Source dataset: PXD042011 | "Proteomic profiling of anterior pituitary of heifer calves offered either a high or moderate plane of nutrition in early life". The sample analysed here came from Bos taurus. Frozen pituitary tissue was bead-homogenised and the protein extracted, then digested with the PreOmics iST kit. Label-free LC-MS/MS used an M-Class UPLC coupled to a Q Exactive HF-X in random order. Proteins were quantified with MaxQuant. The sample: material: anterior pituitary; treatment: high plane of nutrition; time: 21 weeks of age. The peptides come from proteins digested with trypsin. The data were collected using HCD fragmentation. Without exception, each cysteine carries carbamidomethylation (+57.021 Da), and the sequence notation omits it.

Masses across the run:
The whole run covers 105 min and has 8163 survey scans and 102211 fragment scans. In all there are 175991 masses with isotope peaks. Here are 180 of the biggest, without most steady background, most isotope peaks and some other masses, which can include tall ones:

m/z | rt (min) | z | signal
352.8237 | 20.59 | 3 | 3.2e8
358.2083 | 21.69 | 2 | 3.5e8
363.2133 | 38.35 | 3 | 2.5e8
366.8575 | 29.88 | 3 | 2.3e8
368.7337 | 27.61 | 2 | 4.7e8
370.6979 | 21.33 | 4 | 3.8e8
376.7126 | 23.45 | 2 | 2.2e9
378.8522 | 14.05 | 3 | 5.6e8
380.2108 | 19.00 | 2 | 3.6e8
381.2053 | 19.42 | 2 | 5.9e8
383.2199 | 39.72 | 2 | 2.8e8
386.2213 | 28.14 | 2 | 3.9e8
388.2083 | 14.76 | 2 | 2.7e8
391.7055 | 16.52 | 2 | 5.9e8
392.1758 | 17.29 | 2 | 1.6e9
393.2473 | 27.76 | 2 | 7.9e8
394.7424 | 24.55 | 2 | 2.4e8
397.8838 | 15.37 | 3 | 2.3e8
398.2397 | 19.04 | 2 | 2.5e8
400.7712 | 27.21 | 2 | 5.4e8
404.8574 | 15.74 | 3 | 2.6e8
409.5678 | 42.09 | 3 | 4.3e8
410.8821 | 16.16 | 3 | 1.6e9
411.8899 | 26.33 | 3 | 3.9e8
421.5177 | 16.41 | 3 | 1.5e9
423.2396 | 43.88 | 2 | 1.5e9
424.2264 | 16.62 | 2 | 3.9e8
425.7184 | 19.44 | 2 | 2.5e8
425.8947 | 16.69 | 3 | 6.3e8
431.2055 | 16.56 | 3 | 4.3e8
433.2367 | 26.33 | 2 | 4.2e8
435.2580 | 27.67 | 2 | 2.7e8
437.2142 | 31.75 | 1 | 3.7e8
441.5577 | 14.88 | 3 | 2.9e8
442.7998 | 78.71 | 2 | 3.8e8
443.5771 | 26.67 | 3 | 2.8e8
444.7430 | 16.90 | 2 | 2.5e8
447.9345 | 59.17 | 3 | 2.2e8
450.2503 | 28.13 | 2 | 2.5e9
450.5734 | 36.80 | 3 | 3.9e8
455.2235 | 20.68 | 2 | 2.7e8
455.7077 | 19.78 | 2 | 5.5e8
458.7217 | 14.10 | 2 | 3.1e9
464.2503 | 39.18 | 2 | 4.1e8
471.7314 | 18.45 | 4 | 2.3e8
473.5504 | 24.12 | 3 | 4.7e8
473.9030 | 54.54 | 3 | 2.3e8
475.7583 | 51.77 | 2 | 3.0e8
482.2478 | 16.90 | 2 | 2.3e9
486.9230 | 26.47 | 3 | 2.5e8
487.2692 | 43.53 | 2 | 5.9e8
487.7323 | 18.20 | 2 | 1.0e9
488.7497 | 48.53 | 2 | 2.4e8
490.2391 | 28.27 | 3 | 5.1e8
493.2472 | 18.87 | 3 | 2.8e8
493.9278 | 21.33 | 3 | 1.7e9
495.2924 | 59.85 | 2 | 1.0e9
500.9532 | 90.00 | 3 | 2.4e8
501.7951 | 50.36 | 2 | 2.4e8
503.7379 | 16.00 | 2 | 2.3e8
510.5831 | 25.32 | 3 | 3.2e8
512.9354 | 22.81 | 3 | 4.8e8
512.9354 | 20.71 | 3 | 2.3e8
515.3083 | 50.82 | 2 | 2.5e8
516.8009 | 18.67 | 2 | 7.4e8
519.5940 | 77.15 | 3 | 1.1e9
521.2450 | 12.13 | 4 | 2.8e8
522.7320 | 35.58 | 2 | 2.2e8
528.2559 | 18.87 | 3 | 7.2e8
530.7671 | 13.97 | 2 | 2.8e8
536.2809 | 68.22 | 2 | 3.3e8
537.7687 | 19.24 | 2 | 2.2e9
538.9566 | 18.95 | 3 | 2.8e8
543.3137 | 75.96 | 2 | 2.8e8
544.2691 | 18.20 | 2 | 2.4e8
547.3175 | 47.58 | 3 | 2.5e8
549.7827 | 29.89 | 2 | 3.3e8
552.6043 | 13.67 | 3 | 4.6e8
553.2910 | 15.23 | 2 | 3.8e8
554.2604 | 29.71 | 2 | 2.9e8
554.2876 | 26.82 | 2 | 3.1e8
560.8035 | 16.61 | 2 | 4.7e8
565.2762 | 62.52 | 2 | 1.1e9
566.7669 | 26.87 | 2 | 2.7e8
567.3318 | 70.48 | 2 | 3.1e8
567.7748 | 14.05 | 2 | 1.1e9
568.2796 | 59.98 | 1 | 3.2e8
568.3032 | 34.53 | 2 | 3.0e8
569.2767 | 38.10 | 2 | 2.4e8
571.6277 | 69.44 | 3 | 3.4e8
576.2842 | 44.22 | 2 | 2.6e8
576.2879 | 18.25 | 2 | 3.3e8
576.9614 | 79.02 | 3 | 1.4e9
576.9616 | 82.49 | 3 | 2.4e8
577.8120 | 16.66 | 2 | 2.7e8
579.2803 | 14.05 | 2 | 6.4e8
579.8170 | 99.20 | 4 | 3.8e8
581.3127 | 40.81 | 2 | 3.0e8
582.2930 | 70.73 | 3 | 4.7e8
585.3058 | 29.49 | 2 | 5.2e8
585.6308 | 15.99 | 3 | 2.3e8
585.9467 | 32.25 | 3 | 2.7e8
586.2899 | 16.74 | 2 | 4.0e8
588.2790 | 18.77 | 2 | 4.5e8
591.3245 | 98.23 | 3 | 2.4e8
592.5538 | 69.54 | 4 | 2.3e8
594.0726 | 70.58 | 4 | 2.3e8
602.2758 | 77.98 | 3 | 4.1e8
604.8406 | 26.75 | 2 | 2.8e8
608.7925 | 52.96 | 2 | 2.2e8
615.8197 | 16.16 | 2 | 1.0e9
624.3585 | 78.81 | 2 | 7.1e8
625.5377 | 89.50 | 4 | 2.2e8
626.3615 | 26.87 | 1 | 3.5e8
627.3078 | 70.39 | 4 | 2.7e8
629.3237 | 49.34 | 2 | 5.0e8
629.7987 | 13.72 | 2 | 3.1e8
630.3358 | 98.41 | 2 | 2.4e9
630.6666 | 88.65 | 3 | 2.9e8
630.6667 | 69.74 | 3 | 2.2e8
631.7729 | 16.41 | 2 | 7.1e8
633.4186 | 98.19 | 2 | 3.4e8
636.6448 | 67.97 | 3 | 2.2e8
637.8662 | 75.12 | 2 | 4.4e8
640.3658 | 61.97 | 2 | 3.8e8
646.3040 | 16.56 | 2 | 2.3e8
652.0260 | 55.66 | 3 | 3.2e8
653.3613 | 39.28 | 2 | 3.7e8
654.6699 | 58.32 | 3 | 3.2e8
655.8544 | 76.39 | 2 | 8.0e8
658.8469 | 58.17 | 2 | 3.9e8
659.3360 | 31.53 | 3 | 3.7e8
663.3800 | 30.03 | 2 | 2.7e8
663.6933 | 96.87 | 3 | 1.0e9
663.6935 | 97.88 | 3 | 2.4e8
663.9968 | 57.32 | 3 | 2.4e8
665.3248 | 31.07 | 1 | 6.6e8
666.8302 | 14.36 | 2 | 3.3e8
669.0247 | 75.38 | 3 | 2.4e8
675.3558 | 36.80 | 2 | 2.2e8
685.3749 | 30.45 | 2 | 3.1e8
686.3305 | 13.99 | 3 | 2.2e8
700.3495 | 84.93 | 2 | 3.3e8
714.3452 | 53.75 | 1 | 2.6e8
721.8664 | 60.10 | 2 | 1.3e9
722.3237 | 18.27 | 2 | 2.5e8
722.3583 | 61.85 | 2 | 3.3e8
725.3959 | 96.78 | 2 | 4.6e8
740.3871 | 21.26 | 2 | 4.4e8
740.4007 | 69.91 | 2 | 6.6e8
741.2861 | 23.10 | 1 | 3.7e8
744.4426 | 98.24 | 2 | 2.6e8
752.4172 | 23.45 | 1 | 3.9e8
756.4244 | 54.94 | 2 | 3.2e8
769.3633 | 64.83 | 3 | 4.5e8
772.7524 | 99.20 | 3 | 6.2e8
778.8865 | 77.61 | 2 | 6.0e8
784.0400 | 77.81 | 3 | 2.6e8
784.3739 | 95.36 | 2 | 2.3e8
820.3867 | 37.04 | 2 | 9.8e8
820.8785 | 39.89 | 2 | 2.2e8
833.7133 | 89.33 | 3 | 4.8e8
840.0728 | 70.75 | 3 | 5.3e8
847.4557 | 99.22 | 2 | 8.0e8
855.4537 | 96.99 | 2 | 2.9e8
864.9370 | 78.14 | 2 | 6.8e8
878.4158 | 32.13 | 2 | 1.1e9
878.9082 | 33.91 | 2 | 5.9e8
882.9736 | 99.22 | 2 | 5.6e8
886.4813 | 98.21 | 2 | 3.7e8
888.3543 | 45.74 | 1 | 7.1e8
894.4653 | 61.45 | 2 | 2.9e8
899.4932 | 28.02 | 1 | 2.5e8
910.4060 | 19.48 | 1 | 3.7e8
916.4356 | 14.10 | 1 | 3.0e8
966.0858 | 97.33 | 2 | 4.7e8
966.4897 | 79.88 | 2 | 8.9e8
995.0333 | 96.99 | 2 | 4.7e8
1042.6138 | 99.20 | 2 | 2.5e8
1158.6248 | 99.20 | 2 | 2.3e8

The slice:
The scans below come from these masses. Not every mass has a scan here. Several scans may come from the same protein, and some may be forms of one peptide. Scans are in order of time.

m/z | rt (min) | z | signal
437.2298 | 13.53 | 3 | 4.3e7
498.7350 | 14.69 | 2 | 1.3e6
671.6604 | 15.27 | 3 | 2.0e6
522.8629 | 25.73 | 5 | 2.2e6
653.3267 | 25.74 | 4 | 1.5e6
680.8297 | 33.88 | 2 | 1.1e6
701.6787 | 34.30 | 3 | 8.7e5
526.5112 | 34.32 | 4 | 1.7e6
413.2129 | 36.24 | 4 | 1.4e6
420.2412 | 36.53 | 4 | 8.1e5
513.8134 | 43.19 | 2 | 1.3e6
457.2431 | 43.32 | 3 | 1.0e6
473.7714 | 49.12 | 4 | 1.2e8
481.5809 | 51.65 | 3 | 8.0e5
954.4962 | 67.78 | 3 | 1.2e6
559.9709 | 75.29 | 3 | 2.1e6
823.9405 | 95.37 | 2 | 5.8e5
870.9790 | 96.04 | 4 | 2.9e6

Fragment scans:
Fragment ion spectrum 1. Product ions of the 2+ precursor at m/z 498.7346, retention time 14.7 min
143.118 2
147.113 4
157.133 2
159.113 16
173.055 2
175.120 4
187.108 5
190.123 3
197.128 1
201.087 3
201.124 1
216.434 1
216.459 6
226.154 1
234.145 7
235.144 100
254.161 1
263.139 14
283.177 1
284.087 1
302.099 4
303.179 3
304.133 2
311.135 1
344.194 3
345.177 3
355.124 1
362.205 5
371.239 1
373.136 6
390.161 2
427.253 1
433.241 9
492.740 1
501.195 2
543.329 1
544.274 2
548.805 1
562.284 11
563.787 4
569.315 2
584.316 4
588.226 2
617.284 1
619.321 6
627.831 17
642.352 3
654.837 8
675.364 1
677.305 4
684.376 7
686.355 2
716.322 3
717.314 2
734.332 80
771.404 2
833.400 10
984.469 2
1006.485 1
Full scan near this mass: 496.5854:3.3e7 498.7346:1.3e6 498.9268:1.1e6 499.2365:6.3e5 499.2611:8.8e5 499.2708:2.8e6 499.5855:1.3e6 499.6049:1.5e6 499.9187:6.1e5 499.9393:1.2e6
Fragment ions:
* 235.144 = a2
* 734.332 = y7
* 263.139 = b2
* 562.284 = y5
* 833.400 = y8
* 433.241 = y4
* 234.145 = y2
* 373.136 = int(GDEA)
* 362.205 = y3
* 677.305 = y6
* 147.113 = y1
* 302.099 = int(GDE)
* 345.177 = y3-17
* 344.194 = y3-18
* 201.087 = int(EA)
* 716.322 = y7-18
* 544.274 = y5-18
* 173.055 = int(GD)
* 284.087 = int(GDE-18)
Likeliest peptide: YVGDEAQSK
Confidence in the match: 0.99

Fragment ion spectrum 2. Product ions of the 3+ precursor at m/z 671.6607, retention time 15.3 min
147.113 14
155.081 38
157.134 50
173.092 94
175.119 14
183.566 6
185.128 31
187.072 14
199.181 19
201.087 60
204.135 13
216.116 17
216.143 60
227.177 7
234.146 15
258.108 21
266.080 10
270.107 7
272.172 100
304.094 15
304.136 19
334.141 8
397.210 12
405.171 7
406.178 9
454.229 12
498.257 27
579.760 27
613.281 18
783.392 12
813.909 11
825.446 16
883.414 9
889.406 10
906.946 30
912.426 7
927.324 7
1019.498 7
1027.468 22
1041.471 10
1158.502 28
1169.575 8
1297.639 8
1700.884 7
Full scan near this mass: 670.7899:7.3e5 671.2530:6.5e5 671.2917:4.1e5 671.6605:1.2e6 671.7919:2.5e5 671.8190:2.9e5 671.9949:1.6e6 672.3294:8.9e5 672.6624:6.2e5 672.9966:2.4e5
Fragment ions:
* 173.092 = a2
* 201.087 = b2
* 906.946 = y16(2+)
* 498.257 = y4
* 258.108 = b3
* 613.281 = y5
* 234.146 = y2
* 147.113 = y1
* 783.392 = y7
* 397.210 = y3
* 813.909 = y14(2+)
* 1041.471 = y9
* 1297.639 = y11
* 1169.575 = y10
* 912.426 = y8
Likeliest peptide: AEGETEVKKEEAVDTYSK
Confidence in the match: 0.99
Probably mixed in: AIMGSGKEDYSGK/2 at m/z 671.82, with b2 185.128, y2 204.135, y4 454.229, y8 883.414, b9 889.406, y10 1027.468, y11 1158.502

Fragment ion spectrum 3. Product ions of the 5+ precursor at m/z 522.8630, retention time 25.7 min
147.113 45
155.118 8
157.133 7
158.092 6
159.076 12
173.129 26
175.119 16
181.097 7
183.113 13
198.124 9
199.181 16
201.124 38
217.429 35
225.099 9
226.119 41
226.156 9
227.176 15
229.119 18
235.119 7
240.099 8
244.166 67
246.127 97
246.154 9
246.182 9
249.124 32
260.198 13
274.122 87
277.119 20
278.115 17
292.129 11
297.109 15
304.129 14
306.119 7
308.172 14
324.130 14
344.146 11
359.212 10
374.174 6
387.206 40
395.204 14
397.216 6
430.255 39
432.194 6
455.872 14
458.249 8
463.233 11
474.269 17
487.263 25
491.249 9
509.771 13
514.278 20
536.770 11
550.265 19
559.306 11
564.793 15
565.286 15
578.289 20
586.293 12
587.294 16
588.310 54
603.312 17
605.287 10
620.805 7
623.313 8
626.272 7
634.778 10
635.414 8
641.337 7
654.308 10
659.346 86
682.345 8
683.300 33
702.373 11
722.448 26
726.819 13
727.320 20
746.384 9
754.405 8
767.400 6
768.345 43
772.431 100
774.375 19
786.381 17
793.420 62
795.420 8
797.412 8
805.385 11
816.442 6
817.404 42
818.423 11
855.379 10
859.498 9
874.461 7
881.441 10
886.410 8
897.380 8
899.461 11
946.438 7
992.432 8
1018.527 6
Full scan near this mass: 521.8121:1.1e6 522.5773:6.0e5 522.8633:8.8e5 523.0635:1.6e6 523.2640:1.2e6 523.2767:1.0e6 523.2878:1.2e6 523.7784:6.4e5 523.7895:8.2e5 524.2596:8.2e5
Fragment ions:
* 244.166 = y2
* 793.420 = y7
* 147.113 = y1
* 578.289 = b11-18(2+)
* 587.294 = b11(2+)
* 565.286 = y10-17(2+)
* 564.793 = y10-18(2+)
* 395.204 = b4
* 308.172 = b3
* 509.771 = y9(2+)
* 536.770 = b10(2+)
* 559.306 = y5
* 463.233 = b9(2+)
* 226.156 = y2-18
* 797.412 = b8
* 397.216 = y7(2+)
* 1018.527 = y9
Likeliest peptide: LGHSPPHAQFTYQQPQPHSVEPK
Confidence in the match: 0.99
Probably mixed in: CLIATGGTPR/2 at m/z 523.28, with y1 175.119, b2 274.122, b3 387.206, y5 487.263, y6 588.310, y7 659.346, y8 772.431

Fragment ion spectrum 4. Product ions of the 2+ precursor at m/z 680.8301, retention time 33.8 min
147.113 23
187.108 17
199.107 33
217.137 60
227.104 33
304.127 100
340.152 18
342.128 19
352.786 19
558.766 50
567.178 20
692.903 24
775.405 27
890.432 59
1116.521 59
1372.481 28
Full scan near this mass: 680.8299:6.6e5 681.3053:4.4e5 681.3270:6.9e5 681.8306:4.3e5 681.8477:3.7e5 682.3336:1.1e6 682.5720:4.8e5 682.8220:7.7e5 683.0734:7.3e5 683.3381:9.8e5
Fragment ions:
* 217.137 = a2
* 890.432 = y9
* 1116.521 = y11
* 558.766 = y11(2+)
* 227.104 = int(PE)
* 199.107 = int(PE-28)
* 775.405 = y8
* 342.128 = int(PED)
Likeliest peptide: MLPEDGANLSSAR
Confidence in the match: 0.90

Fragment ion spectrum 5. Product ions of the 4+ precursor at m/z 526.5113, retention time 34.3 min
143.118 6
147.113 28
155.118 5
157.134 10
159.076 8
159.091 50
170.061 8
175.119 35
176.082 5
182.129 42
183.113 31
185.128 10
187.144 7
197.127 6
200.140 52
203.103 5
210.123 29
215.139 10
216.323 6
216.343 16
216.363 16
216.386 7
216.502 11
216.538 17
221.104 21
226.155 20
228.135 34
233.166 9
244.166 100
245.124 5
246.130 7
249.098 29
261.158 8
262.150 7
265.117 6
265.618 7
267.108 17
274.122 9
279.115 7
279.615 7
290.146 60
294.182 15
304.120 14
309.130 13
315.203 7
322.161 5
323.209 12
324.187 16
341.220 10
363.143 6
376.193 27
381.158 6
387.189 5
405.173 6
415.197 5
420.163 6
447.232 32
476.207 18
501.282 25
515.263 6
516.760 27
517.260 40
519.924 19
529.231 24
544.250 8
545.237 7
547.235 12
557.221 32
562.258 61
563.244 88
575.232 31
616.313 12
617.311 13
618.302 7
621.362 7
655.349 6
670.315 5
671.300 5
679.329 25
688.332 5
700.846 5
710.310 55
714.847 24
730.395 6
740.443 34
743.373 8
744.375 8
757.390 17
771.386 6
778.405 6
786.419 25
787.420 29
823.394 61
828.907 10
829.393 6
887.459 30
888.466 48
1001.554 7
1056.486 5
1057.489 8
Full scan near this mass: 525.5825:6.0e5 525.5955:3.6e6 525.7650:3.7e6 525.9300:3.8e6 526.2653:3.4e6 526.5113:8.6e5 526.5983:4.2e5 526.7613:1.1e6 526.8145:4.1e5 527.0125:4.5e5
Fragment ions:
* 562.258 = y5
* 159.091 = immonium W
* 175.119 = y1
* 447.232 = y4
* 376.193 = y3
* 679.329 = b10(2+)
* 714.847 = b11(2+)
* 828.907 = b13(2+)
* 743.373 = y13-17(2+)
* 544.250 = y5-18
* 545.237 = y5-17
* 262.150 = y2
* 771.386 = b12(2+)
* 245.124 = y2-17
* 670.315 = b10-18(2+)
Likeliest peptide: WREEQTERLEALDANSR
Confidence in the match: 0.90
Probably mixed in: EHNGHITGIDWAPK/3 at m/z 525.60, with y1 147.113, y2 244.166, b2 267.108, y3 315.203, y4 501.282, b5 575.232, y5 616.313, y7 786.419, y8 887.459

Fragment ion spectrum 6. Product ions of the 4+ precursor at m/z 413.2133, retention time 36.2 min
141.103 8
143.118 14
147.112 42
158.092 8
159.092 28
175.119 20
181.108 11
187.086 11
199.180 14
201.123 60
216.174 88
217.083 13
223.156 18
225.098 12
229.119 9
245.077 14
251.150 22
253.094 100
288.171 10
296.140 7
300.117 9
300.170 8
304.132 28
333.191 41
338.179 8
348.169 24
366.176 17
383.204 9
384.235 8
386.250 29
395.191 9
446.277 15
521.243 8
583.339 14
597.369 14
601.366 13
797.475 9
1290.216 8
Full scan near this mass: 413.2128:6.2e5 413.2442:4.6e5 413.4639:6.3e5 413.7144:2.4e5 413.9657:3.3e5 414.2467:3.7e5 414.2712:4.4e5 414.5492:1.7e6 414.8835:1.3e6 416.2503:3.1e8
Fragment ions:
* 253.094 = b2
* 147.112 = y1
* 333.191 = y2
* 159.092 = immonium W
* 348.169 = b3-18
* 366.176 = b3
* 446.277 = y3
* 583.339 = y4
* 225.098 = a2
* 797.475 = y6
* 338.179 = a3
Likeliest peptide: HDIKDEDTIHIWK
Confidence in the match: 0.99

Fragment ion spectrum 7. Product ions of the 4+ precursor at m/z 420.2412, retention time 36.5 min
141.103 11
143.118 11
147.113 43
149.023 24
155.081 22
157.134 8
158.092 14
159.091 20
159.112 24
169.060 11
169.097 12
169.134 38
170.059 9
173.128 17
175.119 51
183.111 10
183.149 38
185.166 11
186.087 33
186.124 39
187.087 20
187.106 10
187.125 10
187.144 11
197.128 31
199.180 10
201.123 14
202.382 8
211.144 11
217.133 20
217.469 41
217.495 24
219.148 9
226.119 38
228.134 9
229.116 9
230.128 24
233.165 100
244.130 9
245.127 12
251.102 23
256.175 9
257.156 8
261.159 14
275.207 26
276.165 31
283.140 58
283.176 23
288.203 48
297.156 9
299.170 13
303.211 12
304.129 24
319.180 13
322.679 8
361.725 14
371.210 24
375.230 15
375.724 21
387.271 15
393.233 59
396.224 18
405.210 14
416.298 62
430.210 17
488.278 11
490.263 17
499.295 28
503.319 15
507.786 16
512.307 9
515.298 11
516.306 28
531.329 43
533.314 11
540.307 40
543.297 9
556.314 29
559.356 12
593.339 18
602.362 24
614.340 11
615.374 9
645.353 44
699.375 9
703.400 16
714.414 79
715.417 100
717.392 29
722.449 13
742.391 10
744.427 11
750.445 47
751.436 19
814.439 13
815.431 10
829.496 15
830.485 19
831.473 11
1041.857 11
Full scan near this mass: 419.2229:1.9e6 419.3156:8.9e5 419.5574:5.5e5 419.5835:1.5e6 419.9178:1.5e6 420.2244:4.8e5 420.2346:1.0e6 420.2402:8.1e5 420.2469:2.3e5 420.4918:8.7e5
Fragment ions:
* 393.233 = b3
* 750.445 = b6
* 147.113 = y1
* 540.307 = b4
* 275.207 = y2
* 375.724 = b6(2+)
* 703.400 = y6
* 503.319 = y4
* 829.496 = b7-18
* 375.230 = b3-18
* 319.180 = b5(2+)
* 814.439 = y7-17
* 722.449 = a6
* 831.473 = y7
* 488.278 = b8(2+)
* 614.340 = y5-18
* 187.106 = y3-17(2+)
* 512.307 = a4
* 256.175 = b2
Likeliest peptide: RVHFPIPQAEIDKK
Confidence in the match: 0.99

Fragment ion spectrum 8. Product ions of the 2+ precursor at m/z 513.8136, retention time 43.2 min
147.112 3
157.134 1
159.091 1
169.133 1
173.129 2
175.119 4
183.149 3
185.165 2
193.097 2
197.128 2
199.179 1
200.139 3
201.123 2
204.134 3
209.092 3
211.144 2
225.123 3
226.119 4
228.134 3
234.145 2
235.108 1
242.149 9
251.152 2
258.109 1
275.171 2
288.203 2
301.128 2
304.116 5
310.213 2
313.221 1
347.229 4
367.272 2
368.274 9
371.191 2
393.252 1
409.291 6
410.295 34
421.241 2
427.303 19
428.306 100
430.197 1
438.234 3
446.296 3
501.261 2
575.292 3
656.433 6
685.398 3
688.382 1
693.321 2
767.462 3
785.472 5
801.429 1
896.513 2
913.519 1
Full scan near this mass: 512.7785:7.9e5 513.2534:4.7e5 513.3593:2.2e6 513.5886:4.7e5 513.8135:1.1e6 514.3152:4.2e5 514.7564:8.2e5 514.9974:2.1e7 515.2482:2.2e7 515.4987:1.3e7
Fragment ions:
* 242.149 = b2
* 656.433 = y6
* 785.472 = y7
* 347.229 = y3
* 147.112 = y1
* 225.123 = b2-17
* 767.462 = y7-18
* 446.296 = y4
* 234.145 = y2
* 896.513 = y8-17
* 371.191 = b3
Likeliest peptide: LQEPIVLSK
Confidence in the match: 0.90

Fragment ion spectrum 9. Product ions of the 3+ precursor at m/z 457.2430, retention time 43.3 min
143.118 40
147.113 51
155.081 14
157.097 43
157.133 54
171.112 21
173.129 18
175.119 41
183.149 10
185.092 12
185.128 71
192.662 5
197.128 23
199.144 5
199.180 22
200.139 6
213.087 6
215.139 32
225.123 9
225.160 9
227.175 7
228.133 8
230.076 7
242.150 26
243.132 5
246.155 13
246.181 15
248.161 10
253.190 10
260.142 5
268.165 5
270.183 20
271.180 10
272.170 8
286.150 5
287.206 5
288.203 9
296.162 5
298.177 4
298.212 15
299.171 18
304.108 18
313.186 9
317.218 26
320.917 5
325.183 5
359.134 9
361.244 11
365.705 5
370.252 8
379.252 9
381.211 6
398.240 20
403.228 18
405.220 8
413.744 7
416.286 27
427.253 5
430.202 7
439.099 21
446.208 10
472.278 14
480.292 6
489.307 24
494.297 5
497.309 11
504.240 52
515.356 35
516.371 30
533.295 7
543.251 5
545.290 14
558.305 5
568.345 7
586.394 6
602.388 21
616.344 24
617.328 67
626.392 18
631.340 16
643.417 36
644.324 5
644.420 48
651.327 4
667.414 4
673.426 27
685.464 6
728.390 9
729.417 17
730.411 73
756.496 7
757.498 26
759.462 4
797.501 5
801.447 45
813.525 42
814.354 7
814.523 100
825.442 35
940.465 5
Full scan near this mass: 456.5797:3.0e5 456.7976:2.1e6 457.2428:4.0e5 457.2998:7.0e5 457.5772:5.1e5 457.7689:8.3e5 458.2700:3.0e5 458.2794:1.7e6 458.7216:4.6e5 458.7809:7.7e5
Fragment ions:
* 175.119 = y1
* 143.118 = a2
* 825.442 = y7
* 171.112 = b2
* 403.228 = y3
* 631.340 = y5
* 728.390 = y6
* 940.465 = y8
Likeliest peptide: VAMKDPPDLLDR
Confidence in the match: 0.90
Probably mixed in: VGLQVVAVK/2 at m/z 456.80, with y1 147.113, b2 157.097, y2 246.181, y3 317.218, b4 398.240, y4 416.286, b5 497.309, y5 515.356, b7 667.414, y7 756.496

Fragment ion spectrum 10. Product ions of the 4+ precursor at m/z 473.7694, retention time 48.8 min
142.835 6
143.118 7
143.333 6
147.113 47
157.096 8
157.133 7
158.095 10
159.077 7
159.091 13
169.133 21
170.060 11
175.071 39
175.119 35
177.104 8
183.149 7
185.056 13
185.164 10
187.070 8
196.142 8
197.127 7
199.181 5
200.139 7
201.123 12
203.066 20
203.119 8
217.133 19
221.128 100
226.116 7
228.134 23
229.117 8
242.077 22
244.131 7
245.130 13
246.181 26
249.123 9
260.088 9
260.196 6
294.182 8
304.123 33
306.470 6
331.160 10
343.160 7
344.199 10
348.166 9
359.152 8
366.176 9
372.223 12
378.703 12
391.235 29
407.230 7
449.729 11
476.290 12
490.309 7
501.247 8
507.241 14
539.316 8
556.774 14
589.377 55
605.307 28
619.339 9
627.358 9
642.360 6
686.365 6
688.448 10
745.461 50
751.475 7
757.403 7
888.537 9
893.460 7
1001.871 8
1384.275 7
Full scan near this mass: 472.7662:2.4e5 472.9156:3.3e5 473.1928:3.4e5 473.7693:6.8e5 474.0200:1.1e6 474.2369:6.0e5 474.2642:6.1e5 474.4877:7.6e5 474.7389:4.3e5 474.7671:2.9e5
Fragment ions:
* 221.128 = a2
* 147.113 = y1
* 391.235 = y3
* 245.130 = b4-17(2+)
* 378.703 = y6(2+)
* 344.199 = int(VPF)
* 366.176 = int(HEV)
* 619.339 = y5
* 348.166 = int(HEV-18)
* 249.123 = b2
* 294.182 = y2
* 893.460 = y7
* 490.309 = y4
Likeliest peptide: TFTRPLAVIHHEVPFK
Confidence in the match: 0.99

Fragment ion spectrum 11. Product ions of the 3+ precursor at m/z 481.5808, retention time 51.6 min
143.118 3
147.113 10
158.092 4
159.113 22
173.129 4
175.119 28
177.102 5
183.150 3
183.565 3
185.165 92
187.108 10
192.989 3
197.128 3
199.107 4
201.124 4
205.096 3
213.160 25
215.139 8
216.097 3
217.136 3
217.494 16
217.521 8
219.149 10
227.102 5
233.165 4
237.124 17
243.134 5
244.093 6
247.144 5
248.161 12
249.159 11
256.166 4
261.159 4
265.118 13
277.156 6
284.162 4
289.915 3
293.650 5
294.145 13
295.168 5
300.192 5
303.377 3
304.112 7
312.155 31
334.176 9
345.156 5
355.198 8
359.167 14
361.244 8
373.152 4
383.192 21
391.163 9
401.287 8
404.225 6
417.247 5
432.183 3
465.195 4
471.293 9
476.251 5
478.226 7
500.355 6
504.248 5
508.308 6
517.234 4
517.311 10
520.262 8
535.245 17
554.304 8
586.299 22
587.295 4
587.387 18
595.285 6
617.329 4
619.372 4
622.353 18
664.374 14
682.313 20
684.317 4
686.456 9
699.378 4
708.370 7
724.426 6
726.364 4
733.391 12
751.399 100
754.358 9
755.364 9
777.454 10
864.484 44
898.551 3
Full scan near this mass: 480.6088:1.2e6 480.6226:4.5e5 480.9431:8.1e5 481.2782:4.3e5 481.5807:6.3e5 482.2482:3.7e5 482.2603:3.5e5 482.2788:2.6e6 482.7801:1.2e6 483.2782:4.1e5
Fragment ions:
* 175.119 = y1
* 682.313 = y6
* 535.245 = y5
* 359.167 = y3-18
* 219.149 = a2
* 478.226 = y4
* 247.144 = b2
* 517.234 = y5-18
* 158.092 = y1-17
Likeliest peptide: VFTNSLVFGTSDR
Confidence in the match: 0.80
Lower-ranked matches: anything else [0.20]
Probably mixed in: VLENFLTK/2 at m/z 482.28, with y1 147.113, b2 213.160, y2 248.161, y3 361.244, y5 622.353, y6 751.399, y7 864.484

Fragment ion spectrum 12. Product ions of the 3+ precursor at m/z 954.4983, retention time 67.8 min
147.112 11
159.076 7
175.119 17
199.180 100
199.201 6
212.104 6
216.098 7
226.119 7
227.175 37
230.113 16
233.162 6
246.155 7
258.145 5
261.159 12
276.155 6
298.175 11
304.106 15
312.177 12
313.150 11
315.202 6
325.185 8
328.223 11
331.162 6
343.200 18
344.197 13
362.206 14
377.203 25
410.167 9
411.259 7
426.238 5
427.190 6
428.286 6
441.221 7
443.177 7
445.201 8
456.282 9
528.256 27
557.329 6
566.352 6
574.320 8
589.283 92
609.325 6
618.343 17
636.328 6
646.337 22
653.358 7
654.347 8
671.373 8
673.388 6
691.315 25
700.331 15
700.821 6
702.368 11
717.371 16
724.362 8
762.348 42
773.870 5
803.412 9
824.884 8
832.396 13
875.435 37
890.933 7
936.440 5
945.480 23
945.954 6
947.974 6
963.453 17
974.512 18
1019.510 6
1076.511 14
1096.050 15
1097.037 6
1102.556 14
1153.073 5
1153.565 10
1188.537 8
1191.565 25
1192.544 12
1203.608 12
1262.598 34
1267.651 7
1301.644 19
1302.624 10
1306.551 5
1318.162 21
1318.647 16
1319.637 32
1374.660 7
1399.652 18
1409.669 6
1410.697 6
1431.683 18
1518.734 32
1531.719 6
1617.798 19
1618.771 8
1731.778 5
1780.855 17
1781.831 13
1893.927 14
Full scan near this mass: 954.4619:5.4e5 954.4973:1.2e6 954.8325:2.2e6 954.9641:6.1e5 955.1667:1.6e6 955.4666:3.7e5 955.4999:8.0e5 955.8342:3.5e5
Fragment ions:
* 199.180 = a2
* 762.348 = y6
* 227.175 = b2
* 875.435 = y7
* 1518.734 = y14
* 528.256 = y4
* 691.315 = y5
* 1318.162 = y25(2+)
* 1617.798 = y15
* 974.512 = y8
* 1431.683 = y13
* 343.200 = int(ITGA)
* 175.119 = y1
* 1780.855 = y16
* 230.113 = int(TQ)
* 1096.050 = y20(2+)
* 1893.927 = y17
* 1102.556 = y9
* 312.177 = y2
* 1203.608 = y10
* 328.223 = b3
* 313.150 = int(TNP)
* 298.175 = int(PTV)
* 1153.565 = y21(2+) isotope
* 456.282 = b5
* 574.320 = int(PTVLY)
* 671.373 = b7
* 654.347 = b7-17
* 441.221 = y3
* 653.358 = b7-18
* 1267.651 = y24(2+)
* 216.098 = int(TN)
* 411.259 = int(PTVL)
* 1374.660 = y12
* 890.933 = y16(2+)
* 159.076 = int(TG)
* 557.329 = b6
* 331.162 = int(TGAT)
* 428.286 = a5
* 212.104 = int(NP)
* 673.388 = int(PTVLYV)
* 1153.073 = y21(2+)
Likeliest peptide: LITGATNPTVLYVSGGNTQVIAYSEHR
Confidence in the match: 0.99
Probably mixed in: LFTFHADICTLPDTEK/2 at m/z 954.46, with y1 147.112, b2 261.159, y2 276.155, b3 362.206, y3 377.203, y5 589.283, b5 646.337, y6 702.368, b6 717.371, y7 803.412, b7 832.396, b8 945.480, y11 1262.598, b11 1319.637, y12 1399.652, b13 1531.719

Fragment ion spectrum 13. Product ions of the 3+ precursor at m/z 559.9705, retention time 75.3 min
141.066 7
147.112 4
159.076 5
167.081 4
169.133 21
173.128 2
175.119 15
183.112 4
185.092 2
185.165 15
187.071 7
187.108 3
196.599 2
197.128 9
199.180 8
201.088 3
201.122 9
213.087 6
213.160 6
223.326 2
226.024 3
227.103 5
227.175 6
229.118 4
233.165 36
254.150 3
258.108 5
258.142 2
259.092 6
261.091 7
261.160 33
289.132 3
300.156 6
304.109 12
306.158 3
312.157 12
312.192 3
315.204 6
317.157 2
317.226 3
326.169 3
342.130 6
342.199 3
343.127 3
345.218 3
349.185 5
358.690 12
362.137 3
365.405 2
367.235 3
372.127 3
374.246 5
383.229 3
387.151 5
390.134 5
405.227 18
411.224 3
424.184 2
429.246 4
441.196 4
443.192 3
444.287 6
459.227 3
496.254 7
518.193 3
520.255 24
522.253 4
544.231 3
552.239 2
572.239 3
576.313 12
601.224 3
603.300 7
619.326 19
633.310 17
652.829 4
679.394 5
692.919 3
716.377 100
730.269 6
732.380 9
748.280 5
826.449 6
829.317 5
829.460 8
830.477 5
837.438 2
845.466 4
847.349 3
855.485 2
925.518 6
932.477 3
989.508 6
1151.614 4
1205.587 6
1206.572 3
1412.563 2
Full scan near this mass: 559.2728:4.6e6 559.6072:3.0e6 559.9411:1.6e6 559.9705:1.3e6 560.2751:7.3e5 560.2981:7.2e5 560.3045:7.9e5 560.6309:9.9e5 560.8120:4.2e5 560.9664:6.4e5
Fragment ions:
* 233.165 = a2
* 261.160 = b2
* 633.310 = y5
* 175.119 = y1
* 732.380 = y6
* 496.254 = y4
* 603.300 = y11(2+)
* 989.508 = y9
* 1205.587 = y11
* 374.246 = b3
* 349.185 = y3
* 845.466 = y7
* 652.829 = y12(2+)
* 932.477 = y8
* 317.157 = y5(2+)
* 258.142 = int(GSL)
Likeliest peptide: LFLVSEGSLVHFSSR
Confidence in the match: 0.99
Probably mixed in: GAEEMETVIPVDVMR/3 at m/z 559.27, with b3 258.108, y2 306.158, b4 387.151, y3 405.227, b5 518.193, y4 520.255, y5 619.326, y6 716.377, b7 748.280, y7 829.460, b8 847.349

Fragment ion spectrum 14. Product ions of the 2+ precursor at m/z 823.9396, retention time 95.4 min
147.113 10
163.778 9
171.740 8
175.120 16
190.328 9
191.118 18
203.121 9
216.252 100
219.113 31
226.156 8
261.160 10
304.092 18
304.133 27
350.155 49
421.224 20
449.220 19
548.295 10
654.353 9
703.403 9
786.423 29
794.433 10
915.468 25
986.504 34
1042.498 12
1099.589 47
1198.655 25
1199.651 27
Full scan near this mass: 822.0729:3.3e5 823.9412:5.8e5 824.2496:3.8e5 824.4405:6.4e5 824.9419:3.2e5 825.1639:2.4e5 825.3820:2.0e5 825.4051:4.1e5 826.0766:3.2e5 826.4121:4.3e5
Fragment ions:
* 350.155 = b3
* 1099.589 = y9
* 986.504 = y8
* 219.113 = b2
* 786.423 = y6
* 1199.651 = b11
* 915.468 = y7
* 1198.655 = y10
* 421.224 = a4
* 449.220 = b4
* 191.118 = a2
* 175.120 = y1
* 548.295 = b5
Likeliest peptide: FAMVVIAEPLQSWR
Confidence in the match: 0.99

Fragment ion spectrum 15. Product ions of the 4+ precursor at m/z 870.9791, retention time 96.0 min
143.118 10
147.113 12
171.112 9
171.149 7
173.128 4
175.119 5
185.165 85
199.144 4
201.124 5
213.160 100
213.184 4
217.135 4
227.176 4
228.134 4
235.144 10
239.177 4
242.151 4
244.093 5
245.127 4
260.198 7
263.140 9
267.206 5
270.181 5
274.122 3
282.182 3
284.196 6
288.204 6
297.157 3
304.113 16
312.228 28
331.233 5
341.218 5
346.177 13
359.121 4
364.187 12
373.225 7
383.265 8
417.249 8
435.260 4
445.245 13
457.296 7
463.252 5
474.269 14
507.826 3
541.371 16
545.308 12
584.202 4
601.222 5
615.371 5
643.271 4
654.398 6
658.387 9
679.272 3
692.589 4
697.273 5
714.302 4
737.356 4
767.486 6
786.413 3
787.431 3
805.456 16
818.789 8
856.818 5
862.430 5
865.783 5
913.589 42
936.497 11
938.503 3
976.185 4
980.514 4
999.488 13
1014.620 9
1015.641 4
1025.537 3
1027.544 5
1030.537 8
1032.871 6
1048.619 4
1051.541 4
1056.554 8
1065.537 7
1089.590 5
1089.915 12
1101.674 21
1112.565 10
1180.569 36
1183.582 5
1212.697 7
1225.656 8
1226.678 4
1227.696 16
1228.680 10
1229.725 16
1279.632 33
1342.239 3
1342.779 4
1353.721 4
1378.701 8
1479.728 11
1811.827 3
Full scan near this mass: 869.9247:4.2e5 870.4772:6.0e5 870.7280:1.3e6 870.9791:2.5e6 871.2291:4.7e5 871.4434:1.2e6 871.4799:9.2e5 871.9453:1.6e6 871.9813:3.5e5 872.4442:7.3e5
Fragment ions:
* 213.160 = b2
* 185.165 = a2
* 913.589 = y8
* 312.228 = b3
* 1101.674 = y10
* 541.371 = y5
* 1227.696 = y22(2+)
* 1229.725 = y11
* 474.269 = int(TPFK)
* 346.177 = int(TPF)
* 445.245 = int(IPFS)
* 147.113 = y1
* 1089.915 = y30(3+) isotope
* 143.118 = int(VA-28)
* 171.112 = int(VA)
* 1014.620 = y9
* 818.789 = y22(3+)
* 383.265 = b4
* 1056.554 = y29(3+)
* 171.149 = int(VV-28)
* 1212.697 = y11-17
* 260.198 = y2
* 373.225 = int(PFK)
* 457.296 = y8(2+)
* 654.398 = int(PFKPLA)
* 1032.871 = y28(3+)
* 244.093 = int(NE)
* 331.233 = y3
* 1089.590 = y30(3+)
* 270.181 = int(VVA)
* 615.371 = y11(2+)
* 228.134 = int(VAG)
* 199.144 = int(VV)
* 217.135 = int(PF-28)
* 227.176 = int(LI)
* 359.121 = int(NED)
* 245.127 = int(PF)
* 242.151 = int(IQ)
* 507.826 = y9(2+)
* 1025.537 = b10
* 282.182 = int(PLA)
Likeliest peptide: IVVAGNNEDIPFSRPADLDLIQSTPFKPLALK as its M+2 isotope
Confidence in the match: 0.85
Lower-ranked matches: anything else [0.15]

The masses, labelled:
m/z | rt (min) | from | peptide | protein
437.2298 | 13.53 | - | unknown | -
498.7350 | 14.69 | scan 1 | YVGDEAQSK | ACTG1 (or a close relative)
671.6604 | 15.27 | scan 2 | AEGETEVKKEEAVDTYSK | STRBP
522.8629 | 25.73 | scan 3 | LGHSPPHAQFTYQQPQPHSVEPK | PLXNB2
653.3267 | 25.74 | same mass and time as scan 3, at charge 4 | LGHSPPHAQFTYQQPQPHSVEPK | PLXNB2
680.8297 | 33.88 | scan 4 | MLPEDGANLSSAR | MFF
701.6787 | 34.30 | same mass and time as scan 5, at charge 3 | WREEQTERLEALDANSR | CLTA
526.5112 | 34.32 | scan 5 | WREEQTERLEALDANSR | CLTA
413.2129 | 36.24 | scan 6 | HDIKDEDTIHIWK | PLXNB2
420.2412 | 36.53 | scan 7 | RVHFPIPQAEIDKK | TGFBR3
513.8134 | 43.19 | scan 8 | LQEPIVLSK | ARHGAP12
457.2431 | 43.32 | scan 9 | VAMKDPPDLLDR | STRBP
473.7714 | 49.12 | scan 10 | TFTRPLAVIHHEVPFK | TGFBR3
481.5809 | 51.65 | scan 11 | VFTNSLVFGTSDR (uncertain) | GH1, if the peptide is right
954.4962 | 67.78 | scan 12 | LITGATNPTVLYVSGGNTQVIAYSEHR | OSGEP
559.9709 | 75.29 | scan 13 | LFLVSEGSLVHFSSR | TGFBR3
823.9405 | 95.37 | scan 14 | FAMVVIAEPLQSWR | PLXNB2
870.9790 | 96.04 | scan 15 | IVVAGNNEDIPFSRPADLDLIQSTPFKPLALK as its M+2 isotope | MFF

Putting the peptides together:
- Scans 2 and 9: 2 peptides of Spermatid perinuclear RNA-binding protein (STRBP, Q08E27). These scans cover residues 58-75 and 181-192 of its 672 residues.
- Scans 3, 6 and 14: 3 peptides of Plexin-B2 (PLXNB2, G3X755). These scans cover residues 981-1003, 1114-1127 and 1768-1780 of its 1938 residues.
- Scans 4 and 15: 2 peptides of Mitochondrial fission factor (MFF, A0A3Q1MNF4). These scans cover residues 83-114 and 188-200 of its 317 residues.
- Scans 7, 10 and 13: 3 peptides of Transforming growth factor beta receptor type 3 (TGFBR3, E1B9H5). These scans cover residues 135-149, 680-693 and 754-769 of its 856 residues.